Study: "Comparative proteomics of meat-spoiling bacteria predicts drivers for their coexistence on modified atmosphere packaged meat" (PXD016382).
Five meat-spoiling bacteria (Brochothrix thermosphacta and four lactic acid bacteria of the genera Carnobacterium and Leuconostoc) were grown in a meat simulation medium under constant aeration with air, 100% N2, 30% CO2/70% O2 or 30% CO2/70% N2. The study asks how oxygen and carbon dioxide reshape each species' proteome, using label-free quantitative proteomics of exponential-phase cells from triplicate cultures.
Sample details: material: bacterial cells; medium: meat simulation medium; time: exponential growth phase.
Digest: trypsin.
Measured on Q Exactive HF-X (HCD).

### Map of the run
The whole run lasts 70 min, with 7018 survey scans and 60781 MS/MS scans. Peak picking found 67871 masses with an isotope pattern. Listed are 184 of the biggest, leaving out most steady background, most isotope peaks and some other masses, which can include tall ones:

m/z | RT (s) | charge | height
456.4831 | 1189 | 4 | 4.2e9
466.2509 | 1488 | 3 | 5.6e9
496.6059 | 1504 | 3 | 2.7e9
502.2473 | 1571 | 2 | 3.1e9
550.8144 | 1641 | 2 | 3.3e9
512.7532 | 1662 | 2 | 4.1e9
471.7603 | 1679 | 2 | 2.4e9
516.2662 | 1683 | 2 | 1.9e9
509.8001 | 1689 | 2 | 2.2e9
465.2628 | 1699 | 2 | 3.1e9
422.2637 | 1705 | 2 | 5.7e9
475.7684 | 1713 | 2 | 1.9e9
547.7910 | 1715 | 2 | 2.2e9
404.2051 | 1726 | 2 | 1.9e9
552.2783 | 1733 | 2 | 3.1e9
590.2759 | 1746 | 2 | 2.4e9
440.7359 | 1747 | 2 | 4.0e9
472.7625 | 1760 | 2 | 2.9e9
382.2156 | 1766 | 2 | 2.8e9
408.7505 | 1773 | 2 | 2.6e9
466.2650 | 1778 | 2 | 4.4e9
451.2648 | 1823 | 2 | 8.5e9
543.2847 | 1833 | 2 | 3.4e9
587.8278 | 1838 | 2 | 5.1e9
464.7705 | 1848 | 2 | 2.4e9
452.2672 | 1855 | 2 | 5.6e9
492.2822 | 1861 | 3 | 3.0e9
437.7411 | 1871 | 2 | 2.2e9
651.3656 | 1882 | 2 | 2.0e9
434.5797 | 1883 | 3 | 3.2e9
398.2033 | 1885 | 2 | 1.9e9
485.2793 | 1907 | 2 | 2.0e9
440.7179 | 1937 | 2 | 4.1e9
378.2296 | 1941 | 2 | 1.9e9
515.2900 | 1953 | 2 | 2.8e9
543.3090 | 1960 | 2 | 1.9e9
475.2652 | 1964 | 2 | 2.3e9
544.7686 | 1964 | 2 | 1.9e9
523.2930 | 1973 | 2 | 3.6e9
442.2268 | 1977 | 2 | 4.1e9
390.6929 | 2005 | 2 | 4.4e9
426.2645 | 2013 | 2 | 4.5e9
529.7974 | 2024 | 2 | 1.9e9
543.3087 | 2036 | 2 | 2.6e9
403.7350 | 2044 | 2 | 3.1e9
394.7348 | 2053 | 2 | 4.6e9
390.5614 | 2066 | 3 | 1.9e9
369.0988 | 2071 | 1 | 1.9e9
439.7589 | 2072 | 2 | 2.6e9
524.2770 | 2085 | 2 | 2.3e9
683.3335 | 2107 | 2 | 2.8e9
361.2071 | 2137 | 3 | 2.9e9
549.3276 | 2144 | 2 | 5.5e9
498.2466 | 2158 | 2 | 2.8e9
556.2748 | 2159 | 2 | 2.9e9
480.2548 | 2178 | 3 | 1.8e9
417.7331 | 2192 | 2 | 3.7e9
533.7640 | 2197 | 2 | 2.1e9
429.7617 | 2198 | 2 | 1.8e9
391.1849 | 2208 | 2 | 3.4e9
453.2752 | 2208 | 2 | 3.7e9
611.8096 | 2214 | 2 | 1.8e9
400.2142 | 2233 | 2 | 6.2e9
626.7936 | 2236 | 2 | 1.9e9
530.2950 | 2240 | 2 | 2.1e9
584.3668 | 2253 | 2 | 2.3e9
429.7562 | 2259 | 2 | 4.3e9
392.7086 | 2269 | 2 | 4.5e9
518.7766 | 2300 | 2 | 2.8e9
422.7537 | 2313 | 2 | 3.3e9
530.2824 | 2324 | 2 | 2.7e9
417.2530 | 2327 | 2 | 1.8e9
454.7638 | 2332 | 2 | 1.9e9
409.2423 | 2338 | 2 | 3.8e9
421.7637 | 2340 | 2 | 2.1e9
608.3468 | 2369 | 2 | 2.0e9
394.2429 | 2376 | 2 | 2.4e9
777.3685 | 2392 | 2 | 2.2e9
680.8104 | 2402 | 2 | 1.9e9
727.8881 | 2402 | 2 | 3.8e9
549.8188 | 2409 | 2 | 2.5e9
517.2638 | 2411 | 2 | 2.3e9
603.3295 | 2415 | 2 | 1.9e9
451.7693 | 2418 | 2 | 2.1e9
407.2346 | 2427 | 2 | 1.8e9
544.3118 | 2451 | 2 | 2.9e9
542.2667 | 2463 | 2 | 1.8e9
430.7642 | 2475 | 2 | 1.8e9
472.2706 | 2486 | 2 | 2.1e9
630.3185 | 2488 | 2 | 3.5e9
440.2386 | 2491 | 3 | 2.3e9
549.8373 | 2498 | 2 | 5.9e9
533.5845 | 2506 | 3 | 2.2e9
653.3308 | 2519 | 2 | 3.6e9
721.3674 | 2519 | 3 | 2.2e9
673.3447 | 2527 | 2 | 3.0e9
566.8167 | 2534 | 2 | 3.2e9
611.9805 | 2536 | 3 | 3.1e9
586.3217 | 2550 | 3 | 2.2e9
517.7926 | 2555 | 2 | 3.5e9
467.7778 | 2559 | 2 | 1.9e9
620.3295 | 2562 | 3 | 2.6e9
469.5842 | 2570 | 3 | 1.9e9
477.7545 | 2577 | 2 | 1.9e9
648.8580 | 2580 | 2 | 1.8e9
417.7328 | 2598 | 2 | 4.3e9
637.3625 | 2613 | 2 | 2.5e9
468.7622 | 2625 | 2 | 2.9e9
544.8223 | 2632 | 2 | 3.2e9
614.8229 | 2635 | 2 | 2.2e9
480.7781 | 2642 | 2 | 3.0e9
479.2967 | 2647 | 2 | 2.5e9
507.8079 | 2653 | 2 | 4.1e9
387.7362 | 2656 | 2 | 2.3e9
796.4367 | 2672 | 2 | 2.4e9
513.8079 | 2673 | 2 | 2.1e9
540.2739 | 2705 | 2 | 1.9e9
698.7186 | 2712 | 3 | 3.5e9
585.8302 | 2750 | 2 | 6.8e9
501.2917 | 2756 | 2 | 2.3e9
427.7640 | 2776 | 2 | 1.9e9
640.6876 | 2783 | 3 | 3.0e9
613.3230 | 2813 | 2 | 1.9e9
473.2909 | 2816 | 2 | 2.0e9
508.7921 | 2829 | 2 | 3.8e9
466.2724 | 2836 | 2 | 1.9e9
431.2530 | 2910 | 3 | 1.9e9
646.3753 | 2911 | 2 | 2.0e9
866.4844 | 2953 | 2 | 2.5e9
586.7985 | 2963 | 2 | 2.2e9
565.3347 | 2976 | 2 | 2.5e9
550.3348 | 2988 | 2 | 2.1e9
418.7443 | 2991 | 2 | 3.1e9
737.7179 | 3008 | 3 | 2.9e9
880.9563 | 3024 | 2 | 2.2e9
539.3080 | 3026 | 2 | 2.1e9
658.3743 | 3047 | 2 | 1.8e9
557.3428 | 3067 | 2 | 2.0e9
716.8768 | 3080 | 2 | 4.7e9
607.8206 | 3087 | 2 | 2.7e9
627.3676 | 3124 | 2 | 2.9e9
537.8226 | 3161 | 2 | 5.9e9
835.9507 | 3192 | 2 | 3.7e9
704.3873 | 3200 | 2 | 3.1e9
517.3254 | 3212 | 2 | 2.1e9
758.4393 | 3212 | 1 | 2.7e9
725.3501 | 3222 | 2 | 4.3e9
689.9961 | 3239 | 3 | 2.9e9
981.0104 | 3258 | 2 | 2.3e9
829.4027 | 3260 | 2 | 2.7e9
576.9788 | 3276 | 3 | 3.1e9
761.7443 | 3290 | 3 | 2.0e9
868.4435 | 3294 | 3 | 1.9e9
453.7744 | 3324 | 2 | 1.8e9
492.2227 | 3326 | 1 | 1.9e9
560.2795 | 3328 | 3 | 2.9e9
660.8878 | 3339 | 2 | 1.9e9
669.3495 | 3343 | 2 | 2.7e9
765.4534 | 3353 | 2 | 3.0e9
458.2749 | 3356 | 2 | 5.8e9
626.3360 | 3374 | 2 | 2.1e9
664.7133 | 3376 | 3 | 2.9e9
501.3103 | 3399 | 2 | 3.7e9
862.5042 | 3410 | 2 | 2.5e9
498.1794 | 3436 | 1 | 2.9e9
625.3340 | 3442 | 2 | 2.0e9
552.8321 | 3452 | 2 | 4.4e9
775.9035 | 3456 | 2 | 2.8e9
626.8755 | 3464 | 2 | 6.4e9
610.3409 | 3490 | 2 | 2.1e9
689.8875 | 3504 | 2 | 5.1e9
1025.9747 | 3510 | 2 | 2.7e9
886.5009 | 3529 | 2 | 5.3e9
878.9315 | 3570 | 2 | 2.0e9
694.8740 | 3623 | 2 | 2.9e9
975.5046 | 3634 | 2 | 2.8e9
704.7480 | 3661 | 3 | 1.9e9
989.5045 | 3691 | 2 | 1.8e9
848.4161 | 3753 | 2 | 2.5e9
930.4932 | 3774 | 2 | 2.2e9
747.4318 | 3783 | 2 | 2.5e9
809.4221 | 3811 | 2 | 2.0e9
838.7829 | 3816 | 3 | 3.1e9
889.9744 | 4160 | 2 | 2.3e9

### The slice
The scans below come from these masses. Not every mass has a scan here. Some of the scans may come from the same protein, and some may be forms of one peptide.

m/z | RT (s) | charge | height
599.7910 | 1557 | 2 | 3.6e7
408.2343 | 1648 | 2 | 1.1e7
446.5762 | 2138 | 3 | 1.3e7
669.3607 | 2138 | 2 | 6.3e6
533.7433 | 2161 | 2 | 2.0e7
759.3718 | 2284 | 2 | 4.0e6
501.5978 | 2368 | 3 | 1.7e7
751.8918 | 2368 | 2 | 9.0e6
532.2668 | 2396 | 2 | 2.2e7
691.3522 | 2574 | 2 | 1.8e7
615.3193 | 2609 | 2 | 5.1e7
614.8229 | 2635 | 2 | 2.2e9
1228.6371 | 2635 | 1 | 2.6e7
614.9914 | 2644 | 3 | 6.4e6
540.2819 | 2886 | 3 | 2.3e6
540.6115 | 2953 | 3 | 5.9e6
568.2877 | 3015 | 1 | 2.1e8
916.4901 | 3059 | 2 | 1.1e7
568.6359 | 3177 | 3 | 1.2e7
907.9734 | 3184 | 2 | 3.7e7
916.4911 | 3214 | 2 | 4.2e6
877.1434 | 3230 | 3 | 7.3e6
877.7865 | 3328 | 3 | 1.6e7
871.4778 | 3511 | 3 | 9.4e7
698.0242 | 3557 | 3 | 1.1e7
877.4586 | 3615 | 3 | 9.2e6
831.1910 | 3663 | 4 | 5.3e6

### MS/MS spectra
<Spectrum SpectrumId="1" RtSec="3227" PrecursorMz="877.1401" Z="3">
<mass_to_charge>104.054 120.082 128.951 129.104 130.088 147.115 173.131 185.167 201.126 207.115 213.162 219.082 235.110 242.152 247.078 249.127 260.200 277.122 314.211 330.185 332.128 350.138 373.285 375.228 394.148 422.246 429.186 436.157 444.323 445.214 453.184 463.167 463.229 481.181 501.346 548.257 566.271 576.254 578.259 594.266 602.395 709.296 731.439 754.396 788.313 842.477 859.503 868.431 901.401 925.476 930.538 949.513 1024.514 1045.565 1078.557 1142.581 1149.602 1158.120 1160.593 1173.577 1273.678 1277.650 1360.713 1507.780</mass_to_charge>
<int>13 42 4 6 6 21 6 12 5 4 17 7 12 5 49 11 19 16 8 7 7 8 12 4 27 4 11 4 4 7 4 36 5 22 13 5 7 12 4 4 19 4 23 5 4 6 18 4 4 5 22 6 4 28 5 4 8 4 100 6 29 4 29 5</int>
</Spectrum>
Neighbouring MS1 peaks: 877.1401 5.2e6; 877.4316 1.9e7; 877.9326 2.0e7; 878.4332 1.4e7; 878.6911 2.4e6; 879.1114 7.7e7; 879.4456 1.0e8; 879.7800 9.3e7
Peak identities:
| m/z | ion |
|---|---|
| 731.439 | y7 |
| 147.115 | y1 |
| 213.162 | b2 |
| 104.054 | immonium M |
| 185.167 | a2 |
| 1149.602 | y11 |
| 314.211 | b3 |
| 130.088 | y1-17 |
| 129.104 | y1-18 |
| 949.513 | y9 |
| 1078.557 | y10 |
| 1277.650 | y12 |
| 375.228 | y3 |
What it could be:
#1 VLTPEEKAELQIQAEAM(+15.99)TAALVEK with an M+1 precursor | moderate, 65%
#2 VLTPEEKAELQ(+0.98)IQAEAM(+15.99)TAALVEK | very low, 25%
From: Aldehyde-alcohol dehydrogenase (adhE, A0ABS7V234)

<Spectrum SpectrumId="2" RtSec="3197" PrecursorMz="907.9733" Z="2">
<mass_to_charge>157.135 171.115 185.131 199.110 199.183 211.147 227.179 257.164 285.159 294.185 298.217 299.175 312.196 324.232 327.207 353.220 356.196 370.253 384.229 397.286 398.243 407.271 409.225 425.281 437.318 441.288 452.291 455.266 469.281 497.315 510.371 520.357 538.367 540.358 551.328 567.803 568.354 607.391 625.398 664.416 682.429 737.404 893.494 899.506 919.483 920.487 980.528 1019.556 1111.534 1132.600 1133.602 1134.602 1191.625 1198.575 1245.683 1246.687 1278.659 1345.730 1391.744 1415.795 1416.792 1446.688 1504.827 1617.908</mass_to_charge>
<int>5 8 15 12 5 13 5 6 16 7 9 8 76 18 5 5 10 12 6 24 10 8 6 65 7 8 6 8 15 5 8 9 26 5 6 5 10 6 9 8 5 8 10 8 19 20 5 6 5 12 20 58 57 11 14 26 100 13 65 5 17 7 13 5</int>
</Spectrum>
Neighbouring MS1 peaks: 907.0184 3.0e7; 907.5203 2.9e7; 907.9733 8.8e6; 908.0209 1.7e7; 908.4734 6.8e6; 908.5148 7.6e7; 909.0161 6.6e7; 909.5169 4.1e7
Peak identities:
| m/z | ion |
|---|---|
| 185.131 | b2 |
| 1198.575 | y10 |
| 298.217 | b3 |
| 1446.688 | y12 |
| 452.291 | b5-18 |
| 157.135 | a2 |
| 1111.534 | y9 |
What it could be:
#1 IALATFSTYTQEQVDK | high, 90%
From: Aldehyde-alcohol dehydrogenase (adhE, A0ABS7V234)
Likely co-fragmented peptide: TPLIISGPGSGVSQLYAR, 2+, precursor 908.52. Ions: b2 199.110, b3 312.196, y3 409.225, b4 425.281, b5 538.367, b6 625.398, y6 737.404, y8 893.494, y9 980.528, y11 1134.602, y12 1191.625, y13 1278.659, y14 1391.744, y15 1504.827, y16 1617.908

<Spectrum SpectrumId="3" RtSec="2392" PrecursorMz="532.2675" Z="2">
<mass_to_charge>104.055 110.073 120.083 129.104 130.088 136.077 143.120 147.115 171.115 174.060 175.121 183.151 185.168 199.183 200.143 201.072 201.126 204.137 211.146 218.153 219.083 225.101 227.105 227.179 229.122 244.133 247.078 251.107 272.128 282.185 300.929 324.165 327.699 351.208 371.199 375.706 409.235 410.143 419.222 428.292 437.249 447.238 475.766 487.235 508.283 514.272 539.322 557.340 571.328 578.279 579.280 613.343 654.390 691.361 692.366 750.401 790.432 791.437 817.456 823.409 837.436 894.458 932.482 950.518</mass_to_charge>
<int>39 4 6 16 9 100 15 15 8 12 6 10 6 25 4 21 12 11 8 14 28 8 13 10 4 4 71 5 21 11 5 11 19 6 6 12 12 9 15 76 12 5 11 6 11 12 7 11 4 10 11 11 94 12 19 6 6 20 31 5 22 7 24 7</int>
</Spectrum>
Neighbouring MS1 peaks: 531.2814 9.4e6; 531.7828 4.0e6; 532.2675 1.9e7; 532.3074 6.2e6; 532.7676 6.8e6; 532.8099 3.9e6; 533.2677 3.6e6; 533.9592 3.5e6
Peak identities:
| m/z | ion |
|---|---|
| 136.077 | immonium Y |
| 654.390 | y6 |
| 428.292 | y4 |
| 247.078 | b2 |
| 104.055 | immonium M |
| 817.456 | y7 |
| 219.083 | a2 |
| 932.482 | y8 |
| 327.699 | y6(2+) |
| 129.104 | y1-18 |
| 147.115 | y1 |
| 218.153 | y2 |
| 227.105 | internal-PE |
| 409.235 | y7(2+) |
| 201.126 | y2-17 |
| 282.185 | internal-PIA |
| 557.340 | y5 |
| 508.283 | internal-PEPIA |
| 183.151 | internal-PI-28 |
| 410.143 | b3 |
| 130.088 | y1-17 |
| 211.146 | internal-PI |
| 539.322 | y5-18 |
| 200.143 | y2-18 |
What it could be:
#1 MDYPEPIAK | very high, 99%
From: Recombination protein RecR (recR, A0AB35G1A2)

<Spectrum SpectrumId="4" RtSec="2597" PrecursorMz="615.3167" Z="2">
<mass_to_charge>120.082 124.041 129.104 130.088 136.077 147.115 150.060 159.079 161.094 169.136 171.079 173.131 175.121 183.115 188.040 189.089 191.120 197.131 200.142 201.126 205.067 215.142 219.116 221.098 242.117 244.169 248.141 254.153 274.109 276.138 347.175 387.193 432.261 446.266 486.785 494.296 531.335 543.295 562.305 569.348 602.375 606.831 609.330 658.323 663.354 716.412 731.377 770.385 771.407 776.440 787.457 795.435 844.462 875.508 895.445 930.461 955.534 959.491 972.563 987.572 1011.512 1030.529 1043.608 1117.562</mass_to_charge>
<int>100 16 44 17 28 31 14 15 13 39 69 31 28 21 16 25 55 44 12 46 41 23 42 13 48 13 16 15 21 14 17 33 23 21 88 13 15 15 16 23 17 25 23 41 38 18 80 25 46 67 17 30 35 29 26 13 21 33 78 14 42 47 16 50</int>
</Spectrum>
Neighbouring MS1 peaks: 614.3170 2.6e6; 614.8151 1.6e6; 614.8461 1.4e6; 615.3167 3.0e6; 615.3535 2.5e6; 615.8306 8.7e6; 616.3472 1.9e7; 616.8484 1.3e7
Peak identities:
| m/z | ion |
|---|---|
| 120.082 | immonium F |
| 191.120 | a2 |
| 129.104 | y1-18 |
| 219.116 | b2 |
| 1011.512 | y9 |
| 147.115 | y1 |
| 795.435 | y7 |
| 136.077 | immonium Y |
| 609.330 | y5 |
| 446.266 | y4 |
| 130.088 | y1-17 |
What it could be:
#1 FASESVYN(+0.98)AIK | moderate, 75%
#2 anything else | very low, 25%
From: Aldehyde-alcohol dehydrogenase (adhE, A0ABS7V234), if the peptide is right

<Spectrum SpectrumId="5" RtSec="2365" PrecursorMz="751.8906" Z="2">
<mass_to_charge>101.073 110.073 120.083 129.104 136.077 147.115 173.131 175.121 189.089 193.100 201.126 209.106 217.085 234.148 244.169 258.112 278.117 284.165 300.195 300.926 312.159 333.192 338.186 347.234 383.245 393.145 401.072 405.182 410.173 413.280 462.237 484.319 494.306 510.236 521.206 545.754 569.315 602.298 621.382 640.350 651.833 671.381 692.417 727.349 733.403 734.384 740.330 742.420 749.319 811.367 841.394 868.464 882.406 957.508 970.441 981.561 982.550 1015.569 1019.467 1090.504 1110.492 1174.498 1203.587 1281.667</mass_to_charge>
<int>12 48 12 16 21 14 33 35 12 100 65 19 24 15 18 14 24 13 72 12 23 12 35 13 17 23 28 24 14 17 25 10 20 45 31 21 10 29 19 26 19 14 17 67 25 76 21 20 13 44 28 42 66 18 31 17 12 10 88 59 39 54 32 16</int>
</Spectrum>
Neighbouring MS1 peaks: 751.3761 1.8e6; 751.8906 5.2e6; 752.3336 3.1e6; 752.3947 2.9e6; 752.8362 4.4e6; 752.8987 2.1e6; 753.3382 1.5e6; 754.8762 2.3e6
Peak identities:
| m/z | ion |
|---|---|
| 1019.467 | y9 |
| 300.195 | b3 |
| 882.406 | y8 |
| 201.126 | b2 |
| 1090.504 | y10 |
| 110.073 | immonium H |
| 510.236 | y9(2+) |
| 811.367 | y7 |
| 175.121 | y1 |
| 173.131 | a2 |
| 1203.587 | y11 |
| 602.298 | y11(2+) |
| 462.237 | y4 |
| 136.077 | immonium Y |
| 740.330 | y6 |
| 545.754 | y10(2+) |
| 209.106 | internal-AH |
| 621.382 | b6 |
| 651.833 | y12(2+) |
| 413.280 | b4 |
| 692.417 | b7 |
| 333.192 | y3 |
| 484.319 | b5 |
What it could be:
#1 SLVLAHAAYDETGR | very high, 99%
From: Aldehyde-alcohol dehydrogenase (adhE, A0ABS7V234)

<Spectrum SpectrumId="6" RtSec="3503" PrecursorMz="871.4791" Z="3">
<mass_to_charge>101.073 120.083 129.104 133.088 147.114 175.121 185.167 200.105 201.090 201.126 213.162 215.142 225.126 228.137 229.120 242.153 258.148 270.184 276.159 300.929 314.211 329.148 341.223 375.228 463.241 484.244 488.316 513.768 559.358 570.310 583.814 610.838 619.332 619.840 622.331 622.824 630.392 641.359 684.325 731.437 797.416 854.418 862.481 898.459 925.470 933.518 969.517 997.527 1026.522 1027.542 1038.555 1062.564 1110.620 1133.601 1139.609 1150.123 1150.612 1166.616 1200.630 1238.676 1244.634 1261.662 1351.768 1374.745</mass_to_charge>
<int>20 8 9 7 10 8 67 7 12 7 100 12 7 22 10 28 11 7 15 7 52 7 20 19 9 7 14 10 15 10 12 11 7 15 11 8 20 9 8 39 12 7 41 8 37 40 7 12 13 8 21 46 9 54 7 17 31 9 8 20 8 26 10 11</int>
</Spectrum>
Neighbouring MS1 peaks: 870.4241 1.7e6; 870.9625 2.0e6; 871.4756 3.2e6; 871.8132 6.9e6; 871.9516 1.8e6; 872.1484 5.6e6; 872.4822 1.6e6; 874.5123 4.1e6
Peak identities:
| m/z | ion |
|---|---|
| 213.162 | b2 |
| 185.167 | a2 |
| 1133.601 | y11 |
| 314.211 | b3 |
| 1062.564 | y10 |
| 862.481 | y8 |
| 933.518 | y9 |
| 731.437 | y7 |
| 242.153 | internal-LQ |
| 1261.662 | y12 |
| 630.392 | y6 |
| 101.073 | immonium Q |
| 1238.676 | b11 |
| 375.228 | y3 |
| 1150.123 | y21(2+) |
| 276.159 | y2 |
| 619.840 | b11(2+) |
| 559.358 | y5 |
| 488.316 | y4 |
| 997.527 | b9 |
| 201.090 | internal-AE |
| 215.142 | internal-LT |
| 610.838 | b11-18(2+) |
| 622.331 | y12-18(2+) |
| 1374.745 | y13 |
| 258.148 | y2-18 |
| 147.114 | y1 |
| 1351.768 | b12 |
| 229.120 | internal-VE |
| 1110.620 | b10 |
| 129.104 | y1-18 |
| 1200.630 | y22(2+) |
| 1244.634 | y12-17 |
| 622.824 | y12-17(2+) |
| 1027.542 | b19(2+) |
| 684.325 | internal-PEEKAE |
| 484.244 | internal-PEEK |
| 329.148 | internal-QAE |
| 200.105 | internal-QA |
| 201.126 | internal-VE-28 |
What it could be:
#1 VLTPEEKAELQIQAEAMTAALVEK | very high, 99%
From: Aldehyde-alcohol dehydrogenase (adhE, A0ABS7V234)

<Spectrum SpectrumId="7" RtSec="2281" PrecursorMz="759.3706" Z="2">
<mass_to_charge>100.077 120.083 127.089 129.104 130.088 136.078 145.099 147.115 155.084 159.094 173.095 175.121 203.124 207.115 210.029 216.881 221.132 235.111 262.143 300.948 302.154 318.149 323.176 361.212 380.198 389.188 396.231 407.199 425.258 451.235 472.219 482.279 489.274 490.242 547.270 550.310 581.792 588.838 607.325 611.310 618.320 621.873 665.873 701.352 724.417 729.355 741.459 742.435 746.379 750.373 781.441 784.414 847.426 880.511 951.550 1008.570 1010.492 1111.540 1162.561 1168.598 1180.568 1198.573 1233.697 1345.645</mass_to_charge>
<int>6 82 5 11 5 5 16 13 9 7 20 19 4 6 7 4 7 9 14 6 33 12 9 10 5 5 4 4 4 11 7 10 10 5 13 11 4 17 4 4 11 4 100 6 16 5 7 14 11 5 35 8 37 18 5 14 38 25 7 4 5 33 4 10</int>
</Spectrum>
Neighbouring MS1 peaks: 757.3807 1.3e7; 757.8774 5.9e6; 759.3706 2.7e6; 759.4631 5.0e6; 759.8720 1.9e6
Peak identities:
| m/z | ion |
|---|---|
| 120.083 | immonium F |
| 1010.492 | y8 |
| 847.426 | y7 |
| 1198.573 | y10 |
| 302.154 | b3-18 |
| 1111.540 | y9 |
| 173.095 | b2 |
| 145.099 | a2 |
| 262.143 | y2 |
| 547.270 | y9-18(2+) |
| 147.115 | y1 |
| 618.320 | y5 |
| 129.104 | y1-18 |
| 746.379 | y6 |
| 1345.645 | y11 |
| 489.274 | y4 |
| 361.212 | y3 |
| 235.111 | internal-FS |
| 155.084 | b2-18 |
| 207.115 | internal-FS-28 |
| 389.188 | b4-18 |
| 729.355 | y6-17 |
| 130.088 | y1-17 |
| 136.078 | immonium Y |
| 1180.568 | y10-18 |
| 407.199 | b4 |
What it could be:
#1 ATFSTYTQEQVDK | very high, 99%
From: Aldehyde-alcohol dehydrogenase (adhE, A0ABS7V234)

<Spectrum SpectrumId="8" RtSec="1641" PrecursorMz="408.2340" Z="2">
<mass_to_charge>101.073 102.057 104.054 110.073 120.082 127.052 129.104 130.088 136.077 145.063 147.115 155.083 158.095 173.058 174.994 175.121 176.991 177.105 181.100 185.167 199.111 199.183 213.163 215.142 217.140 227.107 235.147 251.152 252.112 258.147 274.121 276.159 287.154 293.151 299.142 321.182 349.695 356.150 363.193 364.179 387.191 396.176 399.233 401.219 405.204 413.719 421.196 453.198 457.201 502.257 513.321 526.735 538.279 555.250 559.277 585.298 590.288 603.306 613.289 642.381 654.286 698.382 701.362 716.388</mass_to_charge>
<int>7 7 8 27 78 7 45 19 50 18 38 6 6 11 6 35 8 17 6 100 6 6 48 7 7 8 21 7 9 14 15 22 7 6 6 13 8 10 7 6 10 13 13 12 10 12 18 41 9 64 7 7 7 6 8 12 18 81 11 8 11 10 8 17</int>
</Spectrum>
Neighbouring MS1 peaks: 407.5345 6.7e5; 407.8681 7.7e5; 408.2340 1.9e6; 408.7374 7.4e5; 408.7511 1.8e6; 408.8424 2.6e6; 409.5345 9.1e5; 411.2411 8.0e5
Compared with scan 6, the neutral mass is about 1796.96 Da lighter. Shared peaks include scan 6's b2, y1 and y2.
Peak identities:
| m/z | ion |
|---|---|
| 185.167 | a2 |
| 603.306 | y5 |
| 502.257 | y4 |
| 213.163 | b2 |
| 129.104 | y1-18 |
| 147.115 | y1 |
| 276.159 | y2 |
| 130.088 | y1-17 |
| 716.388 | y6 |
| 258.147 | y2-18 |
| 399.233 | p-18(2+) |
| 585.298 | y5-18 |
| 387.191 | y3-18 |
| 356.150 | internal-PEE |
| 405.204 | y3 |
| 698.382 | y6-18 |
| 457.201 | internal-TPEE |
| 349.695 | y6-18(2+) |
| 227.107 | internal-PE |
| 215.142 | internal-LT |
| 102.057 | immonium E |
| 181.100 | internal-TP-18 |
| 199.111 | internal-TP |
| 293.151 | y5-18(2+) |
What it could be:
#1 VLTPEEK | very high, 99%
From: Aldehyde-alcohol dehydrogenase (adhE, A0ABS7V234)

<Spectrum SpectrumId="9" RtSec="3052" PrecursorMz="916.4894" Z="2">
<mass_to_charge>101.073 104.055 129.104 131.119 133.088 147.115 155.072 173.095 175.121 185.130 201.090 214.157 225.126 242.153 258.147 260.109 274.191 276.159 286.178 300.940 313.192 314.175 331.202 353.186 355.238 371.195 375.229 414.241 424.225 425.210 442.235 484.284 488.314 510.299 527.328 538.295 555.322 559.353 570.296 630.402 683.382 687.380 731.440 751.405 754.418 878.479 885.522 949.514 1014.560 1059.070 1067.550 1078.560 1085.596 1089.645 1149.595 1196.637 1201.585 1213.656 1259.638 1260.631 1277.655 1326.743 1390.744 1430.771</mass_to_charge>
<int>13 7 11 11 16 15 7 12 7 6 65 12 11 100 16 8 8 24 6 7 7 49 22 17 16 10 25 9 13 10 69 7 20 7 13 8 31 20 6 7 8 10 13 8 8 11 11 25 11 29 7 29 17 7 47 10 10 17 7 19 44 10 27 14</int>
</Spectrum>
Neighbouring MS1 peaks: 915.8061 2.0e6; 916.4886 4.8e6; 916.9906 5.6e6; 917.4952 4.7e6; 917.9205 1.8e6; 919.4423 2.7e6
Against scan 6, the neutral mass is about 780.45 Da lighter. The peaks in common include that scan's y1, y2, y3, y4, y5 and y7.
Peak identities:
| m/z | ion |
|---|---|
| 242.153 | internal-LQ |
| 442.235 | b4 |
| 201.090 | b2 |
| 314.175 | b3 |
| 1149.595 | y11 |
| 1277.655 | y12 |
| 555.322 | b5 |
| 1078.560 | y10 |
| 1390.744 | y13 |
| 375.229 | y3 |
| 949.514 | y9 |
| 276.159 | y2 |
| 559.353 | y5 |
| 488.314 | y4 |
| 1260.631 | y12-17 |
| 1213.656 | y12-64 |
| 353.186 | internal-ELQ-18 |
| 1085.596 | y11-64 |
| 355.238 | internal-LQI |
| 258.147 | y2-18 |
| 147.115 | y1 |
| 527.328 | a5 |
| 101.073 | immonium Q |
| 731.440 | y7 |
| 424.225 | b4-18 |
| 214.157 | internal-LQ-28 |
| 173.095 | a2 |
| 878.479 | y8 |
| 129.104 | y1-18 |
| 1014.560 | y10-64 |
| 425.210 | b4-17 |
| 1326.743 | y13-64 |
| 371.195 | internal-ELQ |
| 414.241 | a4 |
| 683.382 | b6 |
| 538.295 | b5-17 |
| 754.418 | b7 |
| 484.284 | internal-ELQI |
| 1259.638 | y12-18 |
| 104.055 | immonium M |
| 313.192 | internal-IQA |
| 286.178 | a3 |
| 185.130 | internal-AL |
What it could be:
#1 AELQIQAEAM(+15.99)TAALVEK | very high, 99%
From: Aldehyde-alcohol dehydrogenase (adhE, A0ABS7V234)

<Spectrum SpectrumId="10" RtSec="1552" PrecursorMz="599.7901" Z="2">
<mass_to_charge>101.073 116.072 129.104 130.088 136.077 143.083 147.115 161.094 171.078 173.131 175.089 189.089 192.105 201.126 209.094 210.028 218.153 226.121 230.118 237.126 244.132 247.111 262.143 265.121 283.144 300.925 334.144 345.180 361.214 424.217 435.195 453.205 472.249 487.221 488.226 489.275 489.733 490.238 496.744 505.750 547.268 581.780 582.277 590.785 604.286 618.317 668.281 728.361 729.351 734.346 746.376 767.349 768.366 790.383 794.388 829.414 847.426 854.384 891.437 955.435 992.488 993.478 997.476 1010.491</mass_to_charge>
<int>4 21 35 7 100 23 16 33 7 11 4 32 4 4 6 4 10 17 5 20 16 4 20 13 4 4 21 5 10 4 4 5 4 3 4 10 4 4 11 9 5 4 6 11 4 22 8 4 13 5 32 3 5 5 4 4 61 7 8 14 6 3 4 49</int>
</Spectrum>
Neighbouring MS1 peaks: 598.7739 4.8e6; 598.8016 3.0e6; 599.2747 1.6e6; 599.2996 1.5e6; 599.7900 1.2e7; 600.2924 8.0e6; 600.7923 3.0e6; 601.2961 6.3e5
Relative to scan 7, the neutral mass is about 319.16 Da lighter. Shared peaks include scan 7's y1, y2, y3, y4, y5, y6, y7 and y8.
Peak identities:
| m/z | ion |
|---|---|
| 136.077 | immonium Y |
| 847.426 | y7 |
| 1010.491 | y8 |
| 129.104 | y1-18 |
| 161.094 | a2 |
| 746.376 | y6 |
| 189.089 | b2 |
| 618.317 | y5 |
| 334.144 | b3-18 |
| 237.126 | internal-TY-28 |
| 262.143 | y2 |
| 244.132 | y2-18 |
| 147.115 | y1 |
| 265.121 | internal-TY |
| 729.351 | y6-17 |
| 590.785 | p-18(2+) |
| 496.744 | y8-18(2+) |
| 489.275 | y4 |
| 361.214 | y3 |
| 505.750 | y8(2+) |
| 130.088 | y1-17 |
| 171.078 | b2-18 |
| 992.488 | y8-18 |
| 547.268 | y9-18(2+) |
| 230.118 | internal-TQ |
| 453.205 | b4 |
| 435.195 | b4-18 |
| 728.361 | y6-18 |
| 472.249 | y4-17 |
| 829.414 | y7-18 |
| 424.217 | y7(2+) |
| 101.073 | immonium Q |
| 247.111 | internal-TY-18 |
| 487.221 | internal-TQEQ |
What it could be:
#1 STYTQEQVDK | very high, 99%
From: Aldehyde-alcohol dehydrogenase (adhE, A0ABS7V234)

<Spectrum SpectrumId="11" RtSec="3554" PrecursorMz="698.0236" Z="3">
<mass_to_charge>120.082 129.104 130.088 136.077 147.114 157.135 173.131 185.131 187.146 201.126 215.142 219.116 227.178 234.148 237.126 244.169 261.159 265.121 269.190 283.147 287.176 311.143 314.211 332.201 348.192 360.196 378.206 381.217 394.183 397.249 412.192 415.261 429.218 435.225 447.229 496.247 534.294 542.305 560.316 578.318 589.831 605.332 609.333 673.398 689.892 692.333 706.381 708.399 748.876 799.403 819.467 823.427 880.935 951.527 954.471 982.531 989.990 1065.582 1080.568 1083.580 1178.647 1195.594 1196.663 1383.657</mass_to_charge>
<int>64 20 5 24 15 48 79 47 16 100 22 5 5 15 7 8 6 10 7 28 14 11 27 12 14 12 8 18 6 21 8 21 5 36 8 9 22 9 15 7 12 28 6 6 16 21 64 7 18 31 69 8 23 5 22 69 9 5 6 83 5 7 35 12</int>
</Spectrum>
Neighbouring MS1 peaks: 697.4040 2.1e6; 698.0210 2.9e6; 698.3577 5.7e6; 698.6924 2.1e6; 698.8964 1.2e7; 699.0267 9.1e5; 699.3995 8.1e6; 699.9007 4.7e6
Peak identities:
| m/z | ion |
|---|---|
| 120.082 | immonium F |
| 157.135 | a2 |
| 185.131 | b2 |
| 799.403 | y14(2+) |
| 136.077 | immonium Y |
| 880.935 | y15(2+) |
| 954.471 | y16(2+) |
| 692.333 | y12(2+) |
| 129.104 | y1-18 |
| 748.876 | y13(2+) |
| 381.217 | y3 |
| 147.114 | y1 |
| 234.148 | y2 |
| 360.196 | internal-YTL-18 |
| 332.201 | b3 |
| 1383.657 | y12 |
| 496.247 | y4 |
| 989.990 | y17(2+) |
| 823.427 | y7 |
| 378.206 | internal-YTL |
| 412.192 | internal-FYT |
| 708.399 | y6 |
| 1195.594 | y10 |
| 609.333 | y5 |
| 394.183 | internal-FYT-18 |
| 1080.568 | y9 |
| 130.088 | y1-17 |
| 951.527 | y8 |
What it could be:
#1 LAFYTLGMDEKDVLDFSK | very high, 99%
From: Recombination protein RecR (recR, A0AB35G1A2)
Likely co-fragmented peptide: SLLTYLTAVSSNK, 2+, precursor 698.90. Ions: b2 201.126, y2 261.159, b3 314.211, y3 348.192, b4 415.261, y4 435.225, y5 534.294, y6 605.332, y7 706.381, y8 819.467, y9 982.531, y10 1083.580, y11 1196.663

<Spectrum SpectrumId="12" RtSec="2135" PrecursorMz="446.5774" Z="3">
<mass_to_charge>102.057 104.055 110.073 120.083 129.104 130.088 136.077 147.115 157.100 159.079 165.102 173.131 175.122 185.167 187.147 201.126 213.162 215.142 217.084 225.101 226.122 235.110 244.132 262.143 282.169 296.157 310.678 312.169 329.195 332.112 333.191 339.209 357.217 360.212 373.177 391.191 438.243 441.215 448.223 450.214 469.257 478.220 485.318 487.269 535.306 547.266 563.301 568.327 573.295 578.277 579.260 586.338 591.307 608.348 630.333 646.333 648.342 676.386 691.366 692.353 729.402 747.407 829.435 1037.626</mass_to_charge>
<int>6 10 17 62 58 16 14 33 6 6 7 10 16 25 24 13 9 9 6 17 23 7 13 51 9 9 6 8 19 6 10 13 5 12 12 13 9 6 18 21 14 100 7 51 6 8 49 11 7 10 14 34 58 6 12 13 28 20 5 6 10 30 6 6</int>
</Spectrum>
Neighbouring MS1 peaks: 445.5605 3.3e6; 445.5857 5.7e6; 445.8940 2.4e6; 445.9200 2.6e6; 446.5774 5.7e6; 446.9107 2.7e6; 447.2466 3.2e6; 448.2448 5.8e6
Peak identities:
| m/z | ion |
|---|---|
| 478.220 | y4 |
| 120.083 | immonium F |
| 129.104 | y1-18 |
| 591.307 | b5 |
| 262.143 | y2 |
| 147.115 | y1 |
| 747.407 | b7 |
| 648.342 | b6 |
| 185.167 | internal-VI-28 |
| 130.088 | y1-17 |
| 201.126 | internal-TV |
| 391.191 | b3 |
| 244.132 | y2-18 |
| 373.177 | y3-18 |
| 630.333 | b6-18 |
| 729.402 | b7-18 |
| 173.131 | internal-TV-28 |
| 296.157 | b5(2+) |
| 213.162 | internal-VI |
| 573.295 | b5-18 |
| 235.110 | a2 |
| 829.435 | y8-17 |
| 332.112 | internal-SED |
| 217.084 | internal-SE |
| 102.057 | immonium E |
| 157.100 | internal-VG |
| 357.217 | internal-TVGV |
What it could be:
#1 FDKTVGVISEDK | very high, 99%
From: Aldehyde-alcohol dehydrogenase (adhE, A0ABS7V234)

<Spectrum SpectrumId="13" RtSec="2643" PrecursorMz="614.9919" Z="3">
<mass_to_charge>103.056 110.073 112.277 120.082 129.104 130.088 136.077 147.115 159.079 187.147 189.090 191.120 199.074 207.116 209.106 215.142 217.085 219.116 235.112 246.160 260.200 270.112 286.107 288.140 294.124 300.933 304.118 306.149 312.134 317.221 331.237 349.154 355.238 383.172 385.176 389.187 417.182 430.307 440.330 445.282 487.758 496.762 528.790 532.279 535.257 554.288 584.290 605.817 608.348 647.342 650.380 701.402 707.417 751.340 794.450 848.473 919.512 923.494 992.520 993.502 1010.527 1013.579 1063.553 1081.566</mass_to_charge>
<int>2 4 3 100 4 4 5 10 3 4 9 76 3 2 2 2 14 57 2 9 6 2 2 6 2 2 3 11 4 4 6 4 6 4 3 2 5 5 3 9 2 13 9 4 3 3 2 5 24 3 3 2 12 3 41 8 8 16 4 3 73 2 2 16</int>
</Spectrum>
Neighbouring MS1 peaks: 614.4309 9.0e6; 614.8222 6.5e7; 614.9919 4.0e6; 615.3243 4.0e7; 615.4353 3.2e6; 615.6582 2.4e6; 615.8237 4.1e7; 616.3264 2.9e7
Peak identities:
| m/z | ion |
|---|---|
| 120.082 | immonium F |
| 191.120 | internal-FA-28 |
| 1010.527 | y9 |
| 219.116 | internal-FA |
| 794.450 | y7 |
| 608.348 | y5 |
| 1081.566 | y10 |
| 923.494 | y8 |
| 217.085 | b2 |
| 496.762 | y9-18(2+) |
| 707.417 | y6 |
| 306.149 | internal-FAS |
| 147.115 | y1 |
| 189.090 | a2 |
| 445.282 | y4 |
| 288.140 | internal-FAS-18 |
| 331.237 | y3 |
| 260.200 | y2 |
| 136.077 | immonium Y |
| 605.817 | y11-18(2+) |
| 130.088 | y1-17 |
| 992.520 | y9-18 |
| 129.104 | y1-18 |
| 532.279 | y10-18(2+) |
| 349.154 | internal-YNA |
| 199.074 | b2-18 |
| 993.502 | y9-17 |
| 159.079 | internal-AS |
| 304.118 | internal-SES |
| 286.107 | internal-SES-18 |
| 1063.553 | y10-18 |
What it could be:
#1 DTKNRFASESVYNAIK | very high, 99%
From: Aldehyde-alcohol dehydrogenase (adhE, A0ABS7V234)
Likely co-fragmented peptide: SSHAFNLLDAR, 2+, precursor 615.82. Ions: y2 246.160, b3 312.134, b4 383.172, y6 701.402, y7 848.473, y8 919.512

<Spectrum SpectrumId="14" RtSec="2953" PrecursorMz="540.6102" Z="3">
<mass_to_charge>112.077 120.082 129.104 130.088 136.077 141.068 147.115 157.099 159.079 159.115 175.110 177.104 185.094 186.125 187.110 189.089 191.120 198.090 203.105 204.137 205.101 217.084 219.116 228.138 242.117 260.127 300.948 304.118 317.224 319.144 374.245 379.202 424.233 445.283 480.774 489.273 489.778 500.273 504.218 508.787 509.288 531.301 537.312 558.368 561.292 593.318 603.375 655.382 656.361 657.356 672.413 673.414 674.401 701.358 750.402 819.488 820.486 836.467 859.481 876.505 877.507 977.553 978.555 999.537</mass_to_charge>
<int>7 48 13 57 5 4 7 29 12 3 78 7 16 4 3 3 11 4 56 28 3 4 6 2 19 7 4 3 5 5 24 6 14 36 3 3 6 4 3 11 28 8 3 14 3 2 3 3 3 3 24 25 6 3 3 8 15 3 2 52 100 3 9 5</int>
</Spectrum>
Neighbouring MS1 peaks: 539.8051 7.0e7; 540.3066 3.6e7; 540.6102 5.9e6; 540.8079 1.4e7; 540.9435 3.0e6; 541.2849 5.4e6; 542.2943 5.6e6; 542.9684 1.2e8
Peak identities:
| m/z | ion |
|---|---|
| 130.088 | y1-17 |
| 120.082 | immonium F |
| 129.104 | y1-18 |
| 191.120 | a2 |
| 147.115 | y1 |
| 219.116 | b2 |
| 999.537 | y8 |
| 136.077 | immonium Y |
| 500.273 | y8(2+) |
| 836.467 | y7 |
| 537.312 | y4 |
| 504.218 | b5-18 |
| 701.358 | y12(2+) |
| 593.318 | y10(2+) |
What it could be:
#1 FASESVYN(+0.98)AIKFDK | moderate, 65%
#2 anything else | very low, 35%
From: Aldehyde-alcohol dehydrogenase (adhE, A0ABS7V234), if the peptide is right

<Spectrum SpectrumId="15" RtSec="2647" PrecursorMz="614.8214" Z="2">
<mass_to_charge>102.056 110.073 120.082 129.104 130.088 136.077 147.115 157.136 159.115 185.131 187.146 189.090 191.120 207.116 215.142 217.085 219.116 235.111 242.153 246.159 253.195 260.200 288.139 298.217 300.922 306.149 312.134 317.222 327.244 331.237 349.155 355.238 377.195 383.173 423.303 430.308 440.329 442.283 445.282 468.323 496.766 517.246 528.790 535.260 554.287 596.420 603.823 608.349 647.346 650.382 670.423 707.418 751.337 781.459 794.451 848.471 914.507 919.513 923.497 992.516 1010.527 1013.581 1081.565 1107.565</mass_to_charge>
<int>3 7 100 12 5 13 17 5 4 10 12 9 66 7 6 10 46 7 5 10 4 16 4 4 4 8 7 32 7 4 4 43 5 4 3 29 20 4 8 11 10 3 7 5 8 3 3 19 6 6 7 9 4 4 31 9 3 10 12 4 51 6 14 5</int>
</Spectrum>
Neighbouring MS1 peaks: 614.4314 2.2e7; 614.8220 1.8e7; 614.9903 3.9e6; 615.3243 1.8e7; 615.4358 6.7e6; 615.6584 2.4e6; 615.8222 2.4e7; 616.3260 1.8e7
Relative to scan 13, this peptide measures about 614.33 Da lighter. Recurring here: that scan's y3, y4, y5, y6, y7, y8, y9 and y10.
Peak identities:
| m/z | ion |
|---|---|
| 120.082 | immonium F |
| 191.120 | a2 |
| 1010.527 | y9 |
| 219.116 | b2 |
| 794.451 | y7 |
| 608.349 | y5 |
| 147.115 | y1 |
| 260.200 | y2 |
| 1081.565 | y10 |
| 136.077 | immonium Y |
| 923.497 | y8 |
| 129.104 | y1-18 |
| 185.131 | internal-AI |
| 217.085 | internal-SE |
| 496.766 | y9-18(2+) |
| 189.090 | internal-SE-28 |
| 707.418 | y6 |
| 306.149 | b3 |
| 445.282 | y4 |
| 130.088 | y1-17 |
| 157.136 | internal-AI-28 |
| 288.139 | b3-18 |
| 331.237 | y3 |
| 992.516 | y9-18 |
| 349.155 | internal-YNA |
| 102.056 | immonium E |
What it could be:
#1 FASESVYNAIK | very high, 99%
From: Aldehyde-alcohol dehydrogenase (adhE, A0ABS7V234)

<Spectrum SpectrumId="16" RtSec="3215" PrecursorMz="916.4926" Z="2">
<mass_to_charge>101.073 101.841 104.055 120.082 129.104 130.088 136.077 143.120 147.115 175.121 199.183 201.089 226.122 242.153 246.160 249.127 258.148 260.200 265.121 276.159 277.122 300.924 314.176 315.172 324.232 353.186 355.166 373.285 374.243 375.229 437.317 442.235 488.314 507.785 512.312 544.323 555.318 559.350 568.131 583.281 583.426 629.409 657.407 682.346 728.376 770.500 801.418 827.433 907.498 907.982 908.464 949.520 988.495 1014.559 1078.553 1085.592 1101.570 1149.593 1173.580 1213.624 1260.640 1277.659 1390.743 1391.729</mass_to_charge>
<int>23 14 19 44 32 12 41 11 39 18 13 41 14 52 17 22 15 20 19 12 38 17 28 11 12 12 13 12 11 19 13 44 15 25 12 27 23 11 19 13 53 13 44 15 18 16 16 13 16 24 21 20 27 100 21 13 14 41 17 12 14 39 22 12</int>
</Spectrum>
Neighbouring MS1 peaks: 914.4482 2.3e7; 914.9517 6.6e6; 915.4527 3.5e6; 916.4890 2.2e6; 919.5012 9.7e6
The same precursor as scan 9, but 3 min later. Shared peaks include that scan's y3, y4, y5, y9, y10, y11, y12 and y13.
Peak identities:
| m/z | ion |
|---|---|
| 1014.559 | y10-64 |
| 442.235 | b4 |
| 1149.593 | y11 |
| 201.089 | b2 |
| 147.115 | y1 |
| 1277.659 | y12 |
| 129.104 | y1-18 |
| 314.176 | b3 |
| 907.982 | p-17(2+) |
| 101.073 | immonium Q |
| 555.318 | b5 |
| 1390.743 | y13 |
| 1078.553 | y10 |
| 949.520 | y9 |
| 375.229 | y3 |
| 104.055 | immonium M |
| 258.148 | y2-18 |
| 488.314 | y4 |
| 1260.640 | y12-17 |
| 1085.592 | y11-64 |
| 276.159 | y2 |
| 130.088 | y1-17 |
| 559.350 | y5 |
What it could be:
#1 AELQIQAEAM(+15.99)TAALVEK | very high, 99%
From: Aldehyde-alcohol dehydrogenase (adhE, A0ABS7V234)

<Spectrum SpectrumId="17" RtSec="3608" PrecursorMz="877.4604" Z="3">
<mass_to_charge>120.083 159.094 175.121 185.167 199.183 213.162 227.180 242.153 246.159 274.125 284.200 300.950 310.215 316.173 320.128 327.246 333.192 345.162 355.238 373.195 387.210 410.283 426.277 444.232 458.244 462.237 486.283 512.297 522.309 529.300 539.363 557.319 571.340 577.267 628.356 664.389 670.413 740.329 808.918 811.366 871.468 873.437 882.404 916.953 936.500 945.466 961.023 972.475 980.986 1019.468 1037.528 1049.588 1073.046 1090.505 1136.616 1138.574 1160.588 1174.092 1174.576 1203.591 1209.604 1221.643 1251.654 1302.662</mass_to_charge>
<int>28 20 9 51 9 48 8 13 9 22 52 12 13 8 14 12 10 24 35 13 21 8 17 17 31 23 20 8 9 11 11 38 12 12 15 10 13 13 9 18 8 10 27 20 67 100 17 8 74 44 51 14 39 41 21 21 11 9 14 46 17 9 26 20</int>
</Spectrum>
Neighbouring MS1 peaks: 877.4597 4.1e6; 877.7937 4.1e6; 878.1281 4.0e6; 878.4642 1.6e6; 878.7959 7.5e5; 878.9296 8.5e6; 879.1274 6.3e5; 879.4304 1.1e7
Compared with scan 5, the neutral mass is about 1127.59 Da heavier. Recurring here: scan 5's y3, y4, y6, y7, y8, y9, y10 and y11.
Peak identities:
| m/z | ion |
|---|---|
| 945.466 | y18(2+) |
| 980.986 | y19(2+) |
| 284.200 | b3 |
| 185.167 | a2 |
| 1037.528 | y20(2+) |
| 213.162 | b2 |
| 1203.591 | y11 |
| 1019.468 | y9 |
| 1090.505 | y10 |
| 1073.046 | y21(2+) |
| 557.319 | b6 |
| 355.238 | b4 |
| 882.404 | y8 |
| 345.162 | internal-AAMA |
| 462.237 | y4 |
| 274.125 | internal-AAM |
| 387.210 | internal-AMAL |
| 1138.574 | y22(2+) |
| 1302.662 | y12 |
| 916.953 | y17(2+) |
| 486.283 | b5 |
| 811.366 | y7 |
| 1209.604 | y24(2+) |
| 740.329 | y6 |
| 242.153 | internal-VAA |
| 373.195 | internal-VAAM |
| 577.267 | y5 |
| 327.246 | a4 |
| 333.192 | y3 |
| 873.437 | y16(2+) |
| 808.918 | y15(2+) |
| 175.121 | y1 |
| 1174.092 | y23(2+) |
| 972.475 | y19-17(2+) |
| 316.173 | internal-MAL |
What it could be:
#1 IVAAMALAGSENSLVLAHAAYDETGR | very high, 99%
From: Aldehyde-alcohol dehydrogenase (adhE, A0ABS7V234)

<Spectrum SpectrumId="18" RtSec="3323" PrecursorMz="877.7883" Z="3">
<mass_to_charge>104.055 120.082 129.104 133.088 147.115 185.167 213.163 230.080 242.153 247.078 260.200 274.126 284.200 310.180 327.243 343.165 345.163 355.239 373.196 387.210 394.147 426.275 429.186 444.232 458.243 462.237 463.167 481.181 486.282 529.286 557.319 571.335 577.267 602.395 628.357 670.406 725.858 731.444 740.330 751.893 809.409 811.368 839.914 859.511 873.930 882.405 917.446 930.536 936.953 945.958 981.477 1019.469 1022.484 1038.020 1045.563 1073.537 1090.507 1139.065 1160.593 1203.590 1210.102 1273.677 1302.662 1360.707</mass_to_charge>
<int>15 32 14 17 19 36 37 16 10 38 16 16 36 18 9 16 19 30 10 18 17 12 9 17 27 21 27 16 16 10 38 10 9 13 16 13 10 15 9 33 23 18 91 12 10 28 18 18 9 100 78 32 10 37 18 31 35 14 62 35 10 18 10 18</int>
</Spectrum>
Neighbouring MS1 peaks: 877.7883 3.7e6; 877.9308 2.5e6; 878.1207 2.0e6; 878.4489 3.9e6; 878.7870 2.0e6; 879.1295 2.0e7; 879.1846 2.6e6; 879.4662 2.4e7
Relative to scan 17, the neutral mass is about 0.98 Da heavier. Recurring here: scan 17's y5, y6, y7, y8, y9, y10, y11 and y12. Shifted by that mass, divided by the ion's charge: scan 17's y15(2+) to 809.409, y16(2+) to 873.930, y17(2+) to 917.446, y18(2+) to 945.958, y19(2+) to 981.477.
Peak identities:
| m/z | ion |
|---|---|
| 945.958 | y18(2+) |
| 981.477 | y19(2+) |
| 557.319 | b6 |
| 1038.020 | y20(2+) |
| 213.163 | b2 |
| 284.200 | b3 |
| 185.167 | a2 |
| 1203.590 | y11 |
| 1090.507 | y10 |
| 751.893 | y14(2+) |
| 1019.469 | y9 |
| 1073.537 | y21(2+) |
| 355.239 | b4 |
| 882.405 | y8 |
| 809.409 | y15(2+) |
| 462.237 | y4 |
| 345.163 | internal-AAMA |
| 811.368 | y7 |
| 917.446 | y17(2+) |
| 387.210 | internal-AMAL |
| 486.282 | b5 |
| 274.126 | internal-AAM |
| 104.055 | immonium M |
| 1139.065 | y22(2+) |
| 670.406 | b7 |
| 1210.102 | y24(2+) |
| 873.930 | y16(2+) |
| 1302.662 | y12 |
| 373.196 | internal-VAAM |
| 242.153 | internal-VAA |
| 740.330 | y6 |
| 327.243 | a4 |
| 936.953 | y18-18(2+) |
| 577.267 | y5 |
What it could be:
#1 IVAAMALAGSEN(+0.98)SLVLAHAAYDETGR | very high, 98%
From: Aldehyde-alcohol dehydrogenase (adhE, A0ABS7V234)

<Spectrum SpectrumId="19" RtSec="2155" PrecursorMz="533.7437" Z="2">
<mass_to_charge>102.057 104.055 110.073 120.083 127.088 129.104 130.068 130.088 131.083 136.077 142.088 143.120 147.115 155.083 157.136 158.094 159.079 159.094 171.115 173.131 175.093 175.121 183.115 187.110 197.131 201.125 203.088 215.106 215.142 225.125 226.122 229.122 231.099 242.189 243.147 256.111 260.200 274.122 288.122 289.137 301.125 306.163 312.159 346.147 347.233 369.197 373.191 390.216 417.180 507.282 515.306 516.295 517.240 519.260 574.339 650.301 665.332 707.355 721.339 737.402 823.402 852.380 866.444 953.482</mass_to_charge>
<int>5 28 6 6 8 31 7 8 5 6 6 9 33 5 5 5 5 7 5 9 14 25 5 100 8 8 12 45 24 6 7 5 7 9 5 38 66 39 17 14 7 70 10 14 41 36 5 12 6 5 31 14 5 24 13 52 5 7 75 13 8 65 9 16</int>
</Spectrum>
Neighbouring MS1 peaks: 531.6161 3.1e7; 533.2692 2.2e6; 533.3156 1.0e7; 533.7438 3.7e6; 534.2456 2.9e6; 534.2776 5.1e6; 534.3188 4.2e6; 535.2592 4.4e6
Peak identities:
| m/z | ion |
|---|---|
| 187.110 | a2 |
| 721.339 | y6 |
| 852.380 | y7 |
| 650.301 | y5 |
| 215.106 | b2 |
| 104.055 | immonium M |
| 175.121 | y1 |
| 519.260 | y4 |
| 346.147 | b3 |
| 390.216 | y3 |
| 373.191 | y3-17 |
| 102.057 | immonium E |
| 158.094 | y1-17 |
What it could be:
#1 DVMAMENTR | very high, 99%
From: Recombination protein RecR (recR, A0AB35G1A2)

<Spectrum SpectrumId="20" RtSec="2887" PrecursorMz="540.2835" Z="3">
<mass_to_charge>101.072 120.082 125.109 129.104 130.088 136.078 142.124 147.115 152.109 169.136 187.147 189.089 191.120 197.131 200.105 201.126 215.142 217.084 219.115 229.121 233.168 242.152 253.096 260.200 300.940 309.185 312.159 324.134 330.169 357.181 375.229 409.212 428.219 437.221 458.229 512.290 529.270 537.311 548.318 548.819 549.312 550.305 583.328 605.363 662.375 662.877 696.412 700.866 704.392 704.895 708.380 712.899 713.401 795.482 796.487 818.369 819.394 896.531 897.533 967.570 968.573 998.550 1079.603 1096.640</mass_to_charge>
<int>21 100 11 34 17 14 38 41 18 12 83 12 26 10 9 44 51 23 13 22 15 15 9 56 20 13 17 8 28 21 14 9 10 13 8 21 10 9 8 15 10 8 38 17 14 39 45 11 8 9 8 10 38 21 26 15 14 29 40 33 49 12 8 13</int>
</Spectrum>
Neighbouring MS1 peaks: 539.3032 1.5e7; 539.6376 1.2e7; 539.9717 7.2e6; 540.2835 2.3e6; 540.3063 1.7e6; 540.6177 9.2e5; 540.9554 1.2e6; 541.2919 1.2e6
Relative to scan 15, this peptide measures about 390.20 Da heavier. Recurring here: that scan's b2 and y1. Shifted by that mass: scan 15's y5 to 998.550 (y8 here).
Peak identities:
| m/z | ion |
|---|---|
| 120.082 | immonium F |
| 147.115 | y1 |
| 129.104 | y1-18 |
| 191.120 | a2 |
| 130.088 | y1-17 |
| 136.078 | immonium Y |
| 219.115 | b2 |
| 998.550 | y8 |
| 700.866 | y12(2+) |
| 549.312 | y9(2+) |
| 537.311 | y4 |
| 409.212 | y3 |
| 1079.603 | y9-18 |
What it could be:
#1 FASESVYNAIKFDK | high, 90%
From: Aldehyde-alcohol dehydrogenase (adhE, A0ABS7V234)

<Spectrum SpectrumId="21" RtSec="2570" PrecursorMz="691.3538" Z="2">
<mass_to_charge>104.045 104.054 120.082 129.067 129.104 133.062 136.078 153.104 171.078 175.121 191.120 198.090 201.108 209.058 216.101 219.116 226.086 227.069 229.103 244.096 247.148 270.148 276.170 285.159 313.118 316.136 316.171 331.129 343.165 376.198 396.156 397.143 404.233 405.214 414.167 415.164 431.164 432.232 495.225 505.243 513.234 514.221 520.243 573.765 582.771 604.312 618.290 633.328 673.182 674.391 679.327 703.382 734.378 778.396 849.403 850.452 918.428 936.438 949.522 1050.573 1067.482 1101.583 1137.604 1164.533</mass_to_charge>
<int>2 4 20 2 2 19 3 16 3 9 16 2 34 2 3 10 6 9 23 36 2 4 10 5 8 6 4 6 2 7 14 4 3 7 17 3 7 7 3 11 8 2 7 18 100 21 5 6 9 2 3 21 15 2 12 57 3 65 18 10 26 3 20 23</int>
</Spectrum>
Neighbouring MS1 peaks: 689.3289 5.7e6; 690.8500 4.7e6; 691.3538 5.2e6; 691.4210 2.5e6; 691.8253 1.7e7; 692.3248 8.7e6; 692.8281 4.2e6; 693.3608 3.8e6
Peak identities:
| m/z | ion |
|---|---|
| 850.452 | y7 |
| 244.096 | b2 |
| 703.382 | y6 |
| 604.312 | y5 |
| 120.082 | immonium F |
| 1137.604 | y10 |
| 949.522 | y8 |
| 414.167 | b4-18 |
| 505.243 | y4 |
| 1050.573 | y9 |
| 175.121 | y1 |
| 227.069 | b2-17 |
| 313.118 | b3-18 |
| 513.234 | b5-18 |
| 376.198 | y3 |
| 226.086 | b2-18 |
| 331.129 | b3 |
| 216.101 | a2 |
| 343.165 | internal-VEN |
| 514.221 | b5-17 |
What it could be:
#1 DQSTVFVVENSR with an M+1 precursor | very high, 99%
From: Recombination protein RecR (recR, A0AB35G1A2)

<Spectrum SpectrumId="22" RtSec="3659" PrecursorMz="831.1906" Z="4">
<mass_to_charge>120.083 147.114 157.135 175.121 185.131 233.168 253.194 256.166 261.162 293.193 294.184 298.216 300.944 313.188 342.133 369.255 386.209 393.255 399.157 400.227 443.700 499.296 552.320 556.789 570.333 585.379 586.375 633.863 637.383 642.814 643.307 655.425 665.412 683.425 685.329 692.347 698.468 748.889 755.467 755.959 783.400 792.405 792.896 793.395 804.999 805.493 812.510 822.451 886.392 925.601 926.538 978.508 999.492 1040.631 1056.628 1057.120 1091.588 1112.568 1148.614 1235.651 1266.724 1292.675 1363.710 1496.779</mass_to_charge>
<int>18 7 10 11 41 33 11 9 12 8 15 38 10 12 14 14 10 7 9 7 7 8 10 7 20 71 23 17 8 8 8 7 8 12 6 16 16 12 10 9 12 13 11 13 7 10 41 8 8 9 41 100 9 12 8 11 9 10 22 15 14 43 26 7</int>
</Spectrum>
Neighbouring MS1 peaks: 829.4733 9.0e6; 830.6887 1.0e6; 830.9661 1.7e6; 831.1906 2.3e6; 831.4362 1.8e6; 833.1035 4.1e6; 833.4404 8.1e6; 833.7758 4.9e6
Peak identities:
| m/z | ion |
|---|---|
| 585.379 | y5 |
| 812.510 | y7 |
| 633.863 | y11(2+) |
| 698.468 | y6 |
| 692.347 | b12(2+) |
| 342.133 | internal-PED |
| 1266.724 | y11 |
| 792.405 | b14(2+) |
| 1040.631 | y9 |
| 748.889 | b13(2+) |
| 783.400 | b14-18(2+) |
| 175.121 | y1 |
| 1112.568 | b9 |
| 925.601 | y8 |
| 999.492 | b8 |
| 399.157 | internal-GPED |
| 293.193 | y5(2+) |
| 886.392 | b7 |
| 642.814 | b11(2+) |
| 556.789 | b9(2+) |
| 443.700 | b7(2+) |
| 1496.779 | b13 |
What it could be:
#1 DYHGLYHILN(+0.98)GVISPSAGTGPEDINLPSLIR with an M+2 precursor | high, 90%
From: Recombination protein RecR (recR, A0AB35G1A2)

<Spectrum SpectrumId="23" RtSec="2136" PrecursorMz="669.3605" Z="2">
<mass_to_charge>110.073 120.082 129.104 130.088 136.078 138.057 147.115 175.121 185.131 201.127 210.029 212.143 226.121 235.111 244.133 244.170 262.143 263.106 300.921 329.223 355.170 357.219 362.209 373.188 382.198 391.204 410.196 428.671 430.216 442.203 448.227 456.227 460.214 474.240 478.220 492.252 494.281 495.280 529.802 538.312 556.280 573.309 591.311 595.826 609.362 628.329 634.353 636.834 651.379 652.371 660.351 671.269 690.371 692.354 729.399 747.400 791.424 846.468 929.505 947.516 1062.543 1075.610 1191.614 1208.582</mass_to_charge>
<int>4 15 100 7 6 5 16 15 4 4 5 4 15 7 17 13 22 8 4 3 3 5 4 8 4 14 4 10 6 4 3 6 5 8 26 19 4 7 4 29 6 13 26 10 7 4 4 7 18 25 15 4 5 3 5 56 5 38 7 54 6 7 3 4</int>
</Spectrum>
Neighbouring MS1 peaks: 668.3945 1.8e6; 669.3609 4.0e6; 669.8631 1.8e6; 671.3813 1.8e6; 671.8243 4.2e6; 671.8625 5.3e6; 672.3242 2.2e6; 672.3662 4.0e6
Same neutral mass as scan 12, at another charge and at about the same time. Shared peaks include scan 12's y1, y2 and y4.
Peak identities:
| m/z | ion |
|---|---|
| 129.104 | y1-18 |
| 846.468 | y8 |
| 538.312 | y10(2+) |
| 478.220 | y4 |
| 262.143 | y2 |
| 492.252 | b4 |
| 244.133 | y2-18 |
| 147.115 | y1 |
| 120.082 | immonium F |
| 660.351 | p-18(2+) |
| 391.204 | b3 |
| 573.309 | b5-18 |
| 595.826 | y11(2+) |
| 474.240 | b4-18 |
| 373.188 | b3-18 |
| 263.106 | b2 |
| 1075.610 | y10 |
| 235.111 | a2 |
| 130.088 | y1-17 |
| 690.371 | y6 |
| 357.219 | internal-TVGV |
| 460.214 | y4-18 |
| 729.399 | b7-18 |
| 201.127 | internal-TV |
| 529.802 | y10-17(2+) |
| 329.223 | internal-KTV |
| 1191.614 | b11 |
What it could be:
#1 FDKTVGVISEDK | very high, 99%
From: Aldehyde-alcohol dehydrogenase (adhE, A0ABS7V234)

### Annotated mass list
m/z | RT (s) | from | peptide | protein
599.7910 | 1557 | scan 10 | STYTQEQVDK | adhE
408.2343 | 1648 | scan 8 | VLTPEEK | adhE
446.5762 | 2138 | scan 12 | FDKTVGVISEDK | adhE
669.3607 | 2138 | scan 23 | FDKTVGVISEDK | adhE
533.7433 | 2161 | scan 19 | DVMAMENTR | recR
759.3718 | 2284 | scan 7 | ATFSTYTQEQVDK | adhE
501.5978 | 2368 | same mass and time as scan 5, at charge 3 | SLVLAHAAYDETGR | adhE
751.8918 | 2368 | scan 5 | SLVLAHAAYDETGR | adhE
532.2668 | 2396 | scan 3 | MDYPEPIAK | recR
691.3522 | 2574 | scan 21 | DQSTVFVVENSR with an M+1 precursor | recR
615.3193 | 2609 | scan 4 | FASESVYN(+0.98)AIK (uncertain) | adhE, if the peptide is right
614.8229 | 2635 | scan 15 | FASESVYNAIK | adhE
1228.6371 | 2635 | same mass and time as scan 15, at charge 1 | FASESVYNAIK | adhE
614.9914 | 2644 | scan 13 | DTKNRFASESVYNAIK | adhE
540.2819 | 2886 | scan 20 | FASESVYNAIKFDK | adhE
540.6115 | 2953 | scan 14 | FASESVYN(+0.98)AIKFDK (uncertain) | adhE, if the peptide is right
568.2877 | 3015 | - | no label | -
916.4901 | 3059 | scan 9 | AELQIQAEAM(+15.99)TAALVEK | adhE
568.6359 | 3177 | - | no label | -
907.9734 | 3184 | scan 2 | IALATFSTYTQEQVDK | adhE
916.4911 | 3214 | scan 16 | AELQIQAEAM(+15.99)TAALVEK | adhE
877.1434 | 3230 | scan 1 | VLTPEEKAELQIQAEAM(+15.99)TAALVEK with an M+1 precursor (uncertain) | adhE
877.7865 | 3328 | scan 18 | IVAAMALAGSEN(+0.98)SLVLAHAAYDETGR | adhE
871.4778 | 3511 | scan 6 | VLTPEEKAELQIQAEAMTAALVEK | adhE
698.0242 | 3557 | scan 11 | LAFYTLGMDEKDVLDFSK | recR
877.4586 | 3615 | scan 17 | IVAAMALAGSENSLVLAHAAYDETGR | adhE
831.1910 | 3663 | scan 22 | DYHGLYHILN(+0.98)GVISPSAGTGPEDINLPSLIR with an M+2 precursor | recR

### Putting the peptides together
- Scans 1, 2, 5, 6, 7, 8, 9, 10, 12, 13, 15, 16, 17, 18, 20 and 23: 12 peptides of Aldehyde-alcohol dehydrogenase (adhE, A0ABS7V234). These scans cover residues 13-36, 39-80 and 87-114 of its 900 residues. Scans 4 and 14 may belong here too.
- Scans 3, 11, 19, 21 and 22: 5 peptides of Recombination protein RecR (recR, A0AB35G1A2). These scans cover residues 1-9, 28-45 and 80-131 of its 201 residues.